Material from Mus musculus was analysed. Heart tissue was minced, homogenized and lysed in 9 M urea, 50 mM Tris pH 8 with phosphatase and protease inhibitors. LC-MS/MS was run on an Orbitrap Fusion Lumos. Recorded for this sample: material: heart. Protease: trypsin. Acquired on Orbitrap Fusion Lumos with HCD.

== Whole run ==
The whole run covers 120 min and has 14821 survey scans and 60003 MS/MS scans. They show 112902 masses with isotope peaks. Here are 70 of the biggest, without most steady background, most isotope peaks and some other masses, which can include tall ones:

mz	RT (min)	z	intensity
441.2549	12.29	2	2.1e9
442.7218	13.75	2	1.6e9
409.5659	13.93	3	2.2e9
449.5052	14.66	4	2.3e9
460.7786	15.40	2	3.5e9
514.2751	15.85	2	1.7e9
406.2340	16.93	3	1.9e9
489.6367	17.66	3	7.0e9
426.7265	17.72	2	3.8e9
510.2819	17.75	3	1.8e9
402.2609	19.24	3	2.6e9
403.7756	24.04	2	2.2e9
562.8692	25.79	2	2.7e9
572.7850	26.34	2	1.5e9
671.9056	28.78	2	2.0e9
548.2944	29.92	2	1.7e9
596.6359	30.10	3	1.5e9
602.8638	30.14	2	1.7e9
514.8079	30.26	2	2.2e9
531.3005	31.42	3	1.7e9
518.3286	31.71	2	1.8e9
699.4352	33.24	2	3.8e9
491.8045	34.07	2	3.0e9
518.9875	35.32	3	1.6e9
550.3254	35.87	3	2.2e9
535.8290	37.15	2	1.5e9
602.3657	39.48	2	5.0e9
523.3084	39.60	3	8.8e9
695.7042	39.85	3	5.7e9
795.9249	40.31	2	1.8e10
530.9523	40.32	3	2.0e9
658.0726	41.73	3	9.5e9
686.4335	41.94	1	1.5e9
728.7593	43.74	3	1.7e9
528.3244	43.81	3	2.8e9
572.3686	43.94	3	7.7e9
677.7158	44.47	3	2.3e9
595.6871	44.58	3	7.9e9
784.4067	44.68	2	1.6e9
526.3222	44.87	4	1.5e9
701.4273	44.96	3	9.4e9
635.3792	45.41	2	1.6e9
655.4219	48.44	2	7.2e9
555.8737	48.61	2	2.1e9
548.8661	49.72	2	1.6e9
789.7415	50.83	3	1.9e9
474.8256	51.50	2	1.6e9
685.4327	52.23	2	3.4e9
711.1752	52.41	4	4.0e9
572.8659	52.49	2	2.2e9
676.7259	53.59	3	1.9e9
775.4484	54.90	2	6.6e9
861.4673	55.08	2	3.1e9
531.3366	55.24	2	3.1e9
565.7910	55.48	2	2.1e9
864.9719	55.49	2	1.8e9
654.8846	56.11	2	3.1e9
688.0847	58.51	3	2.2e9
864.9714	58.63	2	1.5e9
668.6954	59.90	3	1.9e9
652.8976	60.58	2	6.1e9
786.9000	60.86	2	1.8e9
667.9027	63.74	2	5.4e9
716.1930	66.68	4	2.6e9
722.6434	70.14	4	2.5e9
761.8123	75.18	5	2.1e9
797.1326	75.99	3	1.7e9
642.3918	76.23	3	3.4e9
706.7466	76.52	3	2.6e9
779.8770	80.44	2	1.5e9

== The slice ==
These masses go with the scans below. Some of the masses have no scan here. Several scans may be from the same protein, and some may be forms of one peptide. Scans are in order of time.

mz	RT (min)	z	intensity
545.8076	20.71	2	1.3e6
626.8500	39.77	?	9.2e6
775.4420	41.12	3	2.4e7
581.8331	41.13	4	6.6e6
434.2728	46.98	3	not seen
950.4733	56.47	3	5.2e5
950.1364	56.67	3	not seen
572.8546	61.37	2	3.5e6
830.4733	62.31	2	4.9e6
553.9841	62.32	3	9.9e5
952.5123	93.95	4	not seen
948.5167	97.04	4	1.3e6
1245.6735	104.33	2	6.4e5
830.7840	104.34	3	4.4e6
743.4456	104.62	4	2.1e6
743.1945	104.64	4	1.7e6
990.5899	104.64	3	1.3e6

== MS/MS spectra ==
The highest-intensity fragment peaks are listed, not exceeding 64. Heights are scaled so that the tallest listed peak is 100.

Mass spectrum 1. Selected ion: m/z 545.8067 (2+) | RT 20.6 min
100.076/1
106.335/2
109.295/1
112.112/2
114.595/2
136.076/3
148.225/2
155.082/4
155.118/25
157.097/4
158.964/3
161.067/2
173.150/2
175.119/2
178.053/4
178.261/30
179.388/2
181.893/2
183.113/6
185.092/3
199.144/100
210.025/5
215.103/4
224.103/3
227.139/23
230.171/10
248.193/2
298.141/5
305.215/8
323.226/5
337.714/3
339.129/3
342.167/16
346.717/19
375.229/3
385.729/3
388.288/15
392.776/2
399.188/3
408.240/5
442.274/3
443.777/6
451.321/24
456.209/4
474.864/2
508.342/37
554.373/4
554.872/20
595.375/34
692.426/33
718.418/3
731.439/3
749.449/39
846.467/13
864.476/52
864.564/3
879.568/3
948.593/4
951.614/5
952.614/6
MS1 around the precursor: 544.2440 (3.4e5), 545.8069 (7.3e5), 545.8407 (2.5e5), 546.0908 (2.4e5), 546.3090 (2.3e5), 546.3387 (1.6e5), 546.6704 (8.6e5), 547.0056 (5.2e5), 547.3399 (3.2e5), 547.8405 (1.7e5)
Identified fragments: no ion series assigned
Call: no reliable match

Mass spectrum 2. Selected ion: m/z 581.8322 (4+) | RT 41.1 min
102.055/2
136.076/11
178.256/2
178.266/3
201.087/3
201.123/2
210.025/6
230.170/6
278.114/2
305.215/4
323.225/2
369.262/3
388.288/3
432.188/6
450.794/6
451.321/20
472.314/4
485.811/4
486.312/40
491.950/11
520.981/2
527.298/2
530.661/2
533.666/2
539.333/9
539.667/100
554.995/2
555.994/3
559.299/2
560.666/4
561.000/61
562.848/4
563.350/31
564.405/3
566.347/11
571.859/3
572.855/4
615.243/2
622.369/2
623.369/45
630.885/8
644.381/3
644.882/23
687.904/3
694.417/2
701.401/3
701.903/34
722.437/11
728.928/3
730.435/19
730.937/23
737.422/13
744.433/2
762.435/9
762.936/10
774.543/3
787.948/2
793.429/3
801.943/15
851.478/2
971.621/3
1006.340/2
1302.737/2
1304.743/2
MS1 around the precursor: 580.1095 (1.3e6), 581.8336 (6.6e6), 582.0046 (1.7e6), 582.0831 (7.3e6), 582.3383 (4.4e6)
Identified fragments: {"451.321": "y1 +K[TMTpro]", "566.347": "y2 +D", "623.369": "y3 +G", "722.437": "y4 +V", "851.478": "y5 +E", "369.262": "b1 2+ +[TMTpro]-K[TMTpro]", "450.794": "b2 2+ +Y", "971.621": "b3 +A", "486.312": "b3 2+", "563.350": "b5 2+ +PG", "644.882": "b6 2+ +Y", "701.903": "b7 2+ +N", "737.422": "b8 2+ +A", "801.943": "b9 2+ +E", "793.429": "b9-NH3 2+", "201.087": "int(AE)", "278.114": "int(YN)", "432.188": "int(PGYN)", "102.055": "imm(E)", "136.076": "imm(Y)", "305.215": "whole tag"}
Call: [TMTpro]-K[TMTpro]YAPGYNAEVGDK[TMTpro]
Chance of being right: 99%

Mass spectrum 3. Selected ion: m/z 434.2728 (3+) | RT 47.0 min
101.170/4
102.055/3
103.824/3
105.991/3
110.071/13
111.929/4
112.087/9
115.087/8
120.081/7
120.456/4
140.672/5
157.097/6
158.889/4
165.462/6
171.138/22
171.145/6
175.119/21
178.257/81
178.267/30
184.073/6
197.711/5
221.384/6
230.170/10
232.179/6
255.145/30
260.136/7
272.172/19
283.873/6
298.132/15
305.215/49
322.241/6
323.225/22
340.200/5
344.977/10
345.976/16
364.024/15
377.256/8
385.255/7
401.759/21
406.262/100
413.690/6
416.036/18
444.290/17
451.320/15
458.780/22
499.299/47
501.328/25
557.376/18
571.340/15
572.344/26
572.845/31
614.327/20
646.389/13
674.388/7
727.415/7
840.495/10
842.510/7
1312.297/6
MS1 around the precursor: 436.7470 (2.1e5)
Identified fragments: {"175.119": "y1 +R", "272.172": "y2 +P", "385.255": "y3 +L", "499.299": "y4 +N", "614.327": "y5 +D", "727.415": "y6 +L", "840.495": "y7 +L", "401.759": "b4 2+", "458.780": "b5 2+ +N", "255.145": "y2-NH3", "557.376": "b2-NH3", "112.087": "imm(R-NH3)", "305.215": "whole tag"}
Call: [TMTpro]-RLLDNLPR
Chance of being right: 99%

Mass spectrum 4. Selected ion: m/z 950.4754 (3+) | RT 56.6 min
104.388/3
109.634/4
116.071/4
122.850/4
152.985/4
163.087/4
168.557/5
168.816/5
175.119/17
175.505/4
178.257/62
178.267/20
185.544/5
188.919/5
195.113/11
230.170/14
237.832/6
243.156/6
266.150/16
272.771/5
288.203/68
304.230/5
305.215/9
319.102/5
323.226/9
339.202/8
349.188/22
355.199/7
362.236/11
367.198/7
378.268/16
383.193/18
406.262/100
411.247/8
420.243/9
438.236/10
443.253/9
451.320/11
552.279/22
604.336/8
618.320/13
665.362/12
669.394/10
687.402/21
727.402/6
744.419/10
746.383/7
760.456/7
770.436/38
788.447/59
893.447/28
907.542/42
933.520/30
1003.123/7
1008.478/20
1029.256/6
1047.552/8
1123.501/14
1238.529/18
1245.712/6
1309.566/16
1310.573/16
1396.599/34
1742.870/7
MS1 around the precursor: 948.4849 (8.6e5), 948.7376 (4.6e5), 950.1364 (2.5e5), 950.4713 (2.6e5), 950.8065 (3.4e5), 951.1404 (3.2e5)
Identified fragments: {"175.119": "y1 +R", "288.203": "y2 +L", "618.320": "y5 +NTD", "746.383": "y6 +Q", "893.447": "y7 +F", "1008.478": "y8 +D", "1123.501": "y9 +D", "1238.529": "y10 +D", "1309.566": "y11 +A", "1396.599": "y12 +S", "406.262": "b1 +[TMTpro]-T", "687.402": "b4 +PPS", "788.447": "b5 +T", "669.394": "b4-H2O", "770.436": "b5-H2O", "378.268": "a1", "760.456": "a5", "195.113": "int(PP)", "266.150": "int(PPA)", "367.198": "int(TPPA)", "383.193": "int(PPST)", "438.236": "int(PPATA)", "552.279": "int(PPATAN)", "305.215": "whole tag", "1310.573": "y11 13C"}
Call: [TMTpro]-TPPSTPPATANLSADDDFQNTDLR selected as M+1
Chance of being right: 95%

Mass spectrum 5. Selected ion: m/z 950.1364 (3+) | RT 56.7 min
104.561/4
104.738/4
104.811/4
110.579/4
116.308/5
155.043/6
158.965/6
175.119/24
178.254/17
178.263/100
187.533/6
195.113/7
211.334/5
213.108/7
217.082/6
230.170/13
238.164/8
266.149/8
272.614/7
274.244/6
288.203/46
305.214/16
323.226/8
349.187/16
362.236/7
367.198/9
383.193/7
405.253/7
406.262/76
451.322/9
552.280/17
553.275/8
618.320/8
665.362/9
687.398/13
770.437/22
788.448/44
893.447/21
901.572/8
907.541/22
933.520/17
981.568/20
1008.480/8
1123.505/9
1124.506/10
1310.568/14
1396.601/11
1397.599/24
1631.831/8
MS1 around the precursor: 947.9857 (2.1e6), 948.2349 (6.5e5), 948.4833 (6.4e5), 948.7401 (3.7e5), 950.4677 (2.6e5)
Identified fragments: {"175.119": "y1 +R", "288.203": "y2 +L", "618.320": "y5 +NTD", "893.447": "y7 +FQ", "1008.480": "y8 +D", "1123.505": "y9 +D", "1396.601": "y12 +SAD", "406.262": "b1 +[TMTpro]-T", "687.398": "b4 +PPS", "788.448": "b5 +T", "770.437": "b5-H2O", "266.149": "int(PPA)", "367.198": "int(TPPA)", "383.193": "int(PPST)", "552.280": "int(PPATAN)", "305.214": "whole tag", "1124.506": "y9 13C"}
Call: [TMTpro]-TPPSTPPATANLSADDDFQNTDLR
Chance of being right: 90%

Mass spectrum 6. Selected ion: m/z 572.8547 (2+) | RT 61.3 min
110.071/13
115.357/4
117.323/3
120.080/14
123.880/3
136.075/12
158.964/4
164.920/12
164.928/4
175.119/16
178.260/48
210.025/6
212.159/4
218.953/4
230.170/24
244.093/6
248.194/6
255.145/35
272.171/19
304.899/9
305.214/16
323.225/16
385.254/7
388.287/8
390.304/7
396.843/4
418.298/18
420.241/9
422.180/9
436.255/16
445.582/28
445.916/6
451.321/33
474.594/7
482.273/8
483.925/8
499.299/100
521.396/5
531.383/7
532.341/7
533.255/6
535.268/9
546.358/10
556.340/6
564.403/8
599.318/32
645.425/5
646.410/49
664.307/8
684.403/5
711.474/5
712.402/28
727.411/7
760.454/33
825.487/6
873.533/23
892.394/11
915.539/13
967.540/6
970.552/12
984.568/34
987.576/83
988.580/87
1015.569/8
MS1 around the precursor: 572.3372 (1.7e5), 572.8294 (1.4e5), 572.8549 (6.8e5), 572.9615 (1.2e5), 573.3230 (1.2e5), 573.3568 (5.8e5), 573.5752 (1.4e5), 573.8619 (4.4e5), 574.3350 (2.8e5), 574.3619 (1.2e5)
Relative to scan 3, this peptide measures about 156.10 Da lighter. The peaks in common include that scan's y1, y2, y3, y4 and y6.
Identified fragments: {"175.119": "y1 +R", "272.171": "y2 +P", "385.254": "y3 +L", "499.299": "y4 +N", "727.411": "y6 +LD", "418.298": "b1 +[TMTpro]-L", "531.383": "b2 +L", "646.410": "b3 +D", "760.454": "b4 +N", "873.533": "b5 +L", "255.145": "y2-NH3", "482.273": "y4-NH3", "390.304": "a1", "305.214": "whole tag"}
Call: [TMTpro]-LLDNLPR
Chance of being right: 90%
Next best: [TMTpro]-LLDNIPR 10%

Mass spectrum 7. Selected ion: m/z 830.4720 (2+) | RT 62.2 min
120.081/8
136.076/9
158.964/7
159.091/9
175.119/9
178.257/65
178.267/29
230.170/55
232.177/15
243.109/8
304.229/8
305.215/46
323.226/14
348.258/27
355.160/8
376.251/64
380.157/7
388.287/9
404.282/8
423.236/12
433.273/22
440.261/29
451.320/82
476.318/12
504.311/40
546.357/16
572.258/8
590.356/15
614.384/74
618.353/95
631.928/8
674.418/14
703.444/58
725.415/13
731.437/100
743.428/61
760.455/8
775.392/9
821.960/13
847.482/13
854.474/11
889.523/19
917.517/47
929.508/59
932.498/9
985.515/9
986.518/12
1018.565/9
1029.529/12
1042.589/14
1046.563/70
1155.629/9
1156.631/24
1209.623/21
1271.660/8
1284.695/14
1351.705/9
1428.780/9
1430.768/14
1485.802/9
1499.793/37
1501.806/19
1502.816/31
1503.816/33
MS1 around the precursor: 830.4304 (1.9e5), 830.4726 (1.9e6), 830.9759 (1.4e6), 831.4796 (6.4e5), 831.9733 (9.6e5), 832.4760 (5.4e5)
Identified fragments: {"451.320": "y1 +K[TMTpro]", "614.384": "y2 +Y", "743.428": "y3 +E", "929.508": "y4 +W", "1042.589": "y5 +L", "1156.631": "y6 +N", "1284.695": "y7 +Q", "376.251": "b1 +[TMTpro]-A", "504.311": "b2 +Q", "618.353": "b3 +N", "731.437": "b4 +L", "917.517": "b5 +W", "1046.563": "b6 +E", "1209.623": "b7 +Y", "725.415": "y3-H2O", "1029.529": "b6-NH3", "348.258": "a1", "476.318": "a2", "590.356": "a3", "703.444": "a4", "889.523": "a5", "1018.565": "a6", "821.960": "p-NH3 2+", "243.109": "int(QN)", "136.076": "imm(Y)", "159.091": "imm(W)", "305.215": "whole tag"}
Call: [TMTpro]-AQNLWEYK[TMTpro]
Chance of being right: 99%

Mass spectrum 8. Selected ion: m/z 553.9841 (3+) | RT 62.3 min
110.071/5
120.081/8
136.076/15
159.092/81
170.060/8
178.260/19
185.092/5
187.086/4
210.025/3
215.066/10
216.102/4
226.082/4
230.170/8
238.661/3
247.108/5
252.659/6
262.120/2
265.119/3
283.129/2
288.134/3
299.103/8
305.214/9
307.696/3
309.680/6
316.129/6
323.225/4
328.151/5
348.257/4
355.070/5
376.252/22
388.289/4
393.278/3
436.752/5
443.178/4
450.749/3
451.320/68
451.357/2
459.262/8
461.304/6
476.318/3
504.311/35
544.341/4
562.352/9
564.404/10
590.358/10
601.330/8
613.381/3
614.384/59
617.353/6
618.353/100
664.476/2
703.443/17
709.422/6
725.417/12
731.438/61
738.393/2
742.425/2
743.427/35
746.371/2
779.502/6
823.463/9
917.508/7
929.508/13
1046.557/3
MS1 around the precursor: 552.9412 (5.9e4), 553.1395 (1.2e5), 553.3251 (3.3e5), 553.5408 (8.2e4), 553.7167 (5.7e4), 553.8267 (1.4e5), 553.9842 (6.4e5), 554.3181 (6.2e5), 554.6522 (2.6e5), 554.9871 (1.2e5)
The same neutral mass as scan 7, at another charge and at about the same time. Recurring here: that scan's b2, b3, b4, b6, y1, y2, y3 and y4.
Identified fragments: {"451.320": "y1 +K[TMTpro]", "614.384": "y2 +Y", "307.696": "y2 2+", "743.427": "y3 +E", "929.508": "y4 +W", "376.252": "b1 +[TMTpro]-A", "504.311": "b2 +Q", "618.353": "b3 +N", "731.438": "b4 +L", "1046.557": "b6 +WE", "725.417": "y3-H2O", "601.330": "b3-NH3", "348.257": "a1", "476.318": "a2", "590.358": "a3", "703.443": "a4", "288.134": "int(WE-CO)", "316.129": "int(WE)", "136.076": "imm(Y)", "159.092": "imm(W)", "305.214": "whole tag"}
Call: [TMTpro]-AQNLWEYK[TMTpro]
Chance of being right: 99%

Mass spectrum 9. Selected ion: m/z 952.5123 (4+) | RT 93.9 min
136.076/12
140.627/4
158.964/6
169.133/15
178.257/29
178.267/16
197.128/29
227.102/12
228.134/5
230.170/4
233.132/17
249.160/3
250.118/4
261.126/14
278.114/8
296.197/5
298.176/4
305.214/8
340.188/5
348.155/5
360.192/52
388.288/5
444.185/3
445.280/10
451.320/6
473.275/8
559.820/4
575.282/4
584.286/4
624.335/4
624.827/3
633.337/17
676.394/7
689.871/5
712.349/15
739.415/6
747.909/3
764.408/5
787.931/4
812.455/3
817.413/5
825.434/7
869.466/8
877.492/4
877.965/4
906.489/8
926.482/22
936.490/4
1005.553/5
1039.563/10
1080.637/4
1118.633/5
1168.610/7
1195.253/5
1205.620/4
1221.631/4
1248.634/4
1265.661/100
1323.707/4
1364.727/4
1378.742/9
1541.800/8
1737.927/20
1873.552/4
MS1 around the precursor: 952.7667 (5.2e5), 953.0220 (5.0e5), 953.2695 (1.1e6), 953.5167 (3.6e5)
Identified fragments: {"584.286": "y5", "712.349": "y7 +GA", "825.434": "y8 +I", "926.482": "y9 +T", "1039.563": "y10 +I", "1168.610": "y11 +E", "1378.742": "y13 +LP", "689.871": "y13 2+", "1541.800": "y14 +Y", "1737.927": "y16 +PV", "869.466": "y16 2+", "261.126": "b2 +M[Oxidation]L", "360.192": "b3 +V", "1265.661": "b8", "633.337": "b8 2+", "1364.727": "b9 +V", "739.415": "b10 2+ +L", "877.965": "b12 2+ +NY", "197.128": "b2-CH4SO", "296.197": "b3-CH4SO", "1118.633": "b7-H2O", "559.820": "b7-H2O 2+", "1248.634": "b8-NH3", "624.335": "b8-H2O 2+", "624.827": "b8-NH3 2+", "787.931": "b11-NH3 2+", "233.132": "a2", "227.102": "int(PE)", "228.134": "int(VQ)", "250.118": "int(NY-CO)", "278.114": "int(NY)", "340.188": "int(LPE)", "473.275": "int(IPVY)", "676.394": "int(QDK[TMTpro])", "136.076": "imm(Y)", "305.214": "whole tag"}
Call: M[Oxidation]LVQDK[TMTpro]TEVLNYTTIPVYLPEITIGAHQGSR
Chance of being right: 99%

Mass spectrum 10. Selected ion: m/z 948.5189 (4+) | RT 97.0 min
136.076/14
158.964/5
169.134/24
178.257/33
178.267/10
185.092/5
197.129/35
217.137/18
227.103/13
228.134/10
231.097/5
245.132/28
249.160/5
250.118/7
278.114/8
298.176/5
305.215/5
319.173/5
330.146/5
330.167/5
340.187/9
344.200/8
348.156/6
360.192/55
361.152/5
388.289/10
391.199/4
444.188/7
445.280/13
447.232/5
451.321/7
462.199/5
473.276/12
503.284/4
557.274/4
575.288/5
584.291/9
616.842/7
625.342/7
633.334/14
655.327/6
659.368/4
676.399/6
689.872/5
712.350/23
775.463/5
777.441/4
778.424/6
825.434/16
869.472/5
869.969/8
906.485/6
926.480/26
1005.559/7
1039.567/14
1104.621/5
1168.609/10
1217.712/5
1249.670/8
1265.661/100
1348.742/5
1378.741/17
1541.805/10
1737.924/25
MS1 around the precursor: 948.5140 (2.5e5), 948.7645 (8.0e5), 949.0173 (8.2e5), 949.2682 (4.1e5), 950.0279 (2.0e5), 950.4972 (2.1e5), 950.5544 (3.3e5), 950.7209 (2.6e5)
Compared with scan 9, this peptide measures about 15.97 Da lighter. The peaks in common include that scan's y9, y10, y11, y13, y13 2+, y14, y16 and y16 2+. Moved by the same mass, divided by the ion's charge: scan 9's b8 to 1249.670, b8 2+ to 625.342, b9 to 1348.742, b12 2+ to 869.969.
Identified fragments: {"319.173": "y3 +GSR", "447.232": "y4 +Q", "584.291": "y5 +H", "655.327": "y6 +A", "712.350": "y7 +G", "825.434": "y8 +I", "926.480": "y9 +T", "1039.567": "y10 +I", "1168.609": "y11 +E", "1265.661": "y12 +P", "633.334": "y12 2+", "1378.741": "y13 +L", "689.872": "y13 2+", "1541.805": "y14 +Y", "1737.924": "y16 +PV", "869.472": "y16 2+", "245.132": "b2 +ML", "344.200": "b3 +V", "1249.670": "b8", "625.342": "b8 2+", "1348.742": "b9 +V", "869.969": "b12 2+ +LNY", "217.137": "a2", "169.134": "int(PV-CO)", "197.129": "int(PV)", "227.103": "int(PE)", "228.134": "int(VQ)", "231.097": "int(TE)", "250.118": "int(NY-CO)", "278.114": "int(NY)", "330.167": "int(TEV)", "340.187": "int(LPE)", "360.192": "int(PVY)", "391.199": "int(LNY)", "473.276": "int(IPVY)", "676.399": "int(QDK[TMTpro])", "775.463": "int(VQDK[TMTpro])", "777.441": "int(QDK[TMTpro]T)", "778.424": "int(DK[TMTpro]TE)", "136.076": "imm(Y)", "305.215": "whole tag"}
Call: MLVQDK[TMTpro]TEVLNYTTIPVYLPEITIGAHQGSR
Chance of being right: 99%

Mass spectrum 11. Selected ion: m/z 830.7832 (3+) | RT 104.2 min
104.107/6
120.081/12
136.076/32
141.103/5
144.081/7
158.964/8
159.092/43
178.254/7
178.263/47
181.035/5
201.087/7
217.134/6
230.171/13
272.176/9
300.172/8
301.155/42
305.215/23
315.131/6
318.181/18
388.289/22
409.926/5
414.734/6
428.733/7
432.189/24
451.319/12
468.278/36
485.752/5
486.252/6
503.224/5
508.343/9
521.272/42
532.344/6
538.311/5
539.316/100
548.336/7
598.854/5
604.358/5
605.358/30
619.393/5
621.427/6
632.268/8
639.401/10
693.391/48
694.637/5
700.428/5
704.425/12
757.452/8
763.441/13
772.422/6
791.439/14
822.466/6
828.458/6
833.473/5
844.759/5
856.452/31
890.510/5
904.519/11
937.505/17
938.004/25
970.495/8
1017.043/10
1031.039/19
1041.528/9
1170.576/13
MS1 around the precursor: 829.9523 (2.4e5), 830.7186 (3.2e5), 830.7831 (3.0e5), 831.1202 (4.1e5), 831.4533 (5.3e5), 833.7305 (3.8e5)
Identified fragments: {"318.181": "y2 +WL", "468.278": "b1 +[TMTpro]-Y", "539.316": "b2 +A", "693.391": "b4 +PG", "856.452": "b5 +Y", "970.495": "b6 +N", "1041.528": "b7 +A", "1170.576": "b8 +E", "937.505": "b12 2+", "300.172": "y2-H2O", "828.458": "a5", "315.131": "int(NAE)", "432.189": "int(PGYN)", "486.252": "int(WIW)", "503.224": "int(PGYNA)", "605.358": "int(GDK[TMTpro])", "632.268": "int(PGYNAE)", "704.425": "int(VGDK[TMTpro])", "791.439": "int(GDK[TMTpro]W)", "136.076": "imm(Y)", "159.092": "imm(W)", "305.215": "whole tag", "938.004": "b12 2+ 13C"}
Call: [TMTpro]-YAPGYNAEVGDK[TMTpro]WIWL
Chance of being right: 99%

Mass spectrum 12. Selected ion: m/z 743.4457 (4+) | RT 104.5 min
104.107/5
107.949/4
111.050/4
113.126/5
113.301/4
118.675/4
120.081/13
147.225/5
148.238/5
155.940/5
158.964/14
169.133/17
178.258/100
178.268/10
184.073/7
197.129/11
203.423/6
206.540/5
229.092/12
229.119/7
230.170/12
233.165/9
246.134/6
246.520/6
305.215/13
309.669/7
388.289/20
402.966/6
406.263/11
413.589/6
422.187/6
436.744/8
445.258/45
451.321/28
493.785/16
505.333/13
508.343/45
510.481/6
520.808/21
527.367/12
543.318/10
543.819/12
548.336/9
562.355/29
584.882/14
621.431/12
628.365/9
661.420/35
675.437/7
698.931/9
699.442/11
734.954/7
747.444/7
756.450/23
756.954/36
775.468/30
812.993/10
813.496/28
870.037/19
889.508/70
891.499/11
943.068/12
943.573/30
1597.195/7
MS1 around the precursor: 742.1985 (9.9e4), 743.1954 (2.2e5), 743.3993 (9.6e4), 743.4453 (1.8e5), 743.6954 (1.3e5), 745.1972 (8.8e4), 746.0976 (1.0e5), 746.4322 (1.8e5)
Identified fragments: {"451.321": "y1 +K[TMTpro]", "508.343": "y2 +G", "621.431": "y3 +L", "527.367": "y4 2+ +K[TMTpro]", "584.882": "y5 2+ +D", "698.931": "y7 2+ +EV", "756.450": "y8 2+ +D", "812.993": "y9 2+ +L", "943.068": "y11 2+ +FL", "406.263": "b1 +[TMTpro]-T", "505.333": "b2 +V", "562.355": "b3 +G", "661.420": "b4 +V", "775.468": "b5 +N", "889.508": "b6 +N", "747.444": "y8-H2O 2+", "120.081": "imm(F)", "305.215": "whole tag", "756.954": "y8 2+ 13C", "813.496": "y9 2+ 13C", "943.573": "y11 2+ 13C"}
Call: [TMTpro]-TVGVNNPVFLLDEVDK[TMTpro]LGK[TMTpro] selected as M+1
Chance of being right: 99%

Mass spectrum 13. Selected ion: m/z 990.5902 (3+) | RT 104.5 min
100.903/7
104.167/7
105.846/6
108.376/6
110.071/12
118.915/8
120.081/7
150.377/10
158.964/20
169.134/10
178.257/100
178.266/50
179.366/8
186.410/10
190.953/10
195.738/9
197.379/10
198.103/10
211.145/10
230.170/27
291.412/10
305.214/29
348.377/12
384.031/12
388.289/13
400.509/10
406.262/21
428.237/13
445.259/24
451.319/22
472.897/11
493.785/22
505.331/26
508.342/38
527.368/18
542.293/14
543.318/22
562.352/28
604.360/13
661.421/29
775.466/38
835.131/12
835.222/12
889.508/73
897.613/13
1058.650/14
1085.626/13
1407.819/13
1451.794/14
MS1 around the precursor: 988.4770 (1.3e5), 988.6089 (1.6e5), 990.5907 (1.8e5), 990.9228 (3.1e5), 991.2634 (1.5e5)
Identified fragments: {"451.319": "y1 +K[TMTpro]", "508.342": "y2 +G", "527.368": "y4 2+ +K[TMTpro]L", "406.262": "b1 +[TMTpro]-T", "505.331": "b2 +V", "562.352": "b3 +G", "661.421": "b4 +V", "775.466": "b5 +N", "889.508": "b6 +N", "1085.626": "b8 +PV", "120.081": "imm(F)", "305.214": "whole tag"}
Call: [TMTpro]-TVGVNNPVFLLDEVDK[TMTpro]LGK[TMTpro]
Chance of being right: 99%

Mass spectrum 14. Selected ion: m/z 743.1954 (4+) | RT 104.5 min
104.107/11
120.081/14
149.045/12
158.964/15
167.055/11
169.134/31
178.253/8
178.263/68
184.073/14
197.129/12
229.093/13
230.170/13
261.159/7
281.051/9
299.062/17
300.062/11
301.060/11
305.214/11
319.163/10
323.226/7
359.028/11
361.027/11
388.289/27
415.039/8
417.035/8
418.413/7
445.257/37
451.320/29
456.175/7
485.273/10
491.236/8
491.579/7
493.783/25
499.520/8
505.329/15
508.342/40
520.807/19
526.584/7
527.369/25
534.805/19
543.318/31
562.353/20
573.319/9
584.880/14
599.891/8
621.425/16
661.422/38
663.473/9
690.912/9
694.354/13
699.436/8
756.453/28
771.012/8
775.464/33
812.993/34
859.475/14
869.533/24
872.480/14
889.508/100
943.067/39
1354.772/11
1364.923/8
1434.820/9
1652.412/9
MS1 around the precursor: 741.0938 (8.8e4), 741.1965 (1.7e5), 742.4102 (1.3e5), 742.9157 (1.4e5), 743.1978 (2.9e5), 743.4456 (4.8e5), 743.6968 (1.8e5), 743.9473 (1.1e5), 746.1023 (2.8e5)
Same neutral mass as scan 13, at another charge and at about the same time. The peaks in common include that scan's b2, b3, b4, b5, b6, y1, y2 and y4 2+.
Identified fragments: {"451.320": "y1 +K[TMTpro]", "508.342": "y2 +G", "621.425": "y3 +L", "527.369": "y4 2+ +K[TMTpro]", "584.880": "y5 2+ +D", "756.453": "y8 2+ +DEV", "812.993": "y9 2+ +L", "869.533": "y10 2+ +L", "943.067": "y11 2+ +F", "505.329": "b2 +[TMTpro]-TV", "562.353": "b3 +G", "661.422": "b4 +V", "775.464": "b5 +N", "889.508": "b6 +N", "872.480": "b6-NH3", "169.134": "int(PV-CO)", "197.129": "int(PV)", "229.093": "int(NN)", "261.159": "int(FL)", "120.081": "imm(F)", "305.214": "whole tag"}
Call: [TMTpro]-TVGVNNPVFLLDEVDK[TMTpro]LGK[TMTpro]
Chance of being right: 99%

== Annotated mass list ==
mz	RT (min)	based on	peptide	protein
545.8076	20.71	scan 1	no label	-
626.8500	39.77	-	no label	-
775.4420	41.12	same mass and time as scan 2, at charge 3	[TMTpro]-K[TMTpro]YAPGYNAEVGDK[TMTpro]	Ndufa10
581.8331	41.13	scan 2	[TMTpro]-K[TMTpro]YAPGYNAEVGDK[TMTpro]	Ndufa10
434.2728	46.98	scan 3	[TMTpro]-RLLDNLPR	Lonp2
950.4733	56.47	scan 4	[TMTpro]-TPPSTPPATANLSADDDFQNTDLR selected as M+1	Samhd1
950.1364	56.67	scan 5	[TMTpro]-TPPSTPPATANLSADDDFQNTDLR	Samhd1
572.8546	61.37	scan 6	[TMTpro]-LLDNLPR	Lonp2 (or a close relative)
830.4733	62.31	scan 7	[TMTpro]-AQNLWEYK[TMTpro]	Lars2
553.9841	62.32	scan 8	[TMTpro]-AQNLWEYK[TMTpro]	Lars2
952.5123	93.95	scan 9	M[Oxidation]LVQDK[TMTpro]TEVLNYTTIPVYLPEITIGAHQGSR	Ndufa10
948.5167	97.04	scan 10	MLVQDK[TMTpro]TEVLNYTTIPVYLPEITIGAHQGSR	Ndufa10
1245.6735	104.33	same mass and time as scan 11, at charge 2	[TMTpro]-YAPGYNAEVGDK[TMTpro]WIWL	Ndufa10
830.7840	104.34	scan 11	[TMTpro]-YAPGYNAEVGDK[TMTpro]WIWL	Ndufa10
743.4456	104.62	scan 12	[TMTpro]-TVGVNNPVFLLDEVDK[TMTpro]LGK[TMTpro] selected as M+1	Lonp2
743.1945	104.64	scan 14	[TMTpro]-TVGVNNPVFLLDEVDK[TMTpro]LGK[TMTpro]	Lonp2
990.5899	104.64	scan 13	[TMTpro]-TVGVNNPVFLLDEVDK[TMTpro]LGK[TMTpro]	Lonp2

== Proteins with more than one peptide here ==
- Scans 2, 9, 10 and 11: 3 peptides of NADH dehydrogenase [ubiquinone] 1 alpha subcomplex subunit 10, mitochondrial (Ndufa10, Q99LC3). These scans cover residues 296-326 and 338-354 of its 355 residues.
- Scans 3, 6, 12, 13 and 14: 3 peptides of Lon protease homolog 2, peroxisomal (Lonp2, Q9DBN5). These scans cover residues 173-180 and 431-449 of its 852 residues. 1 of the peptides could also come from a close relative.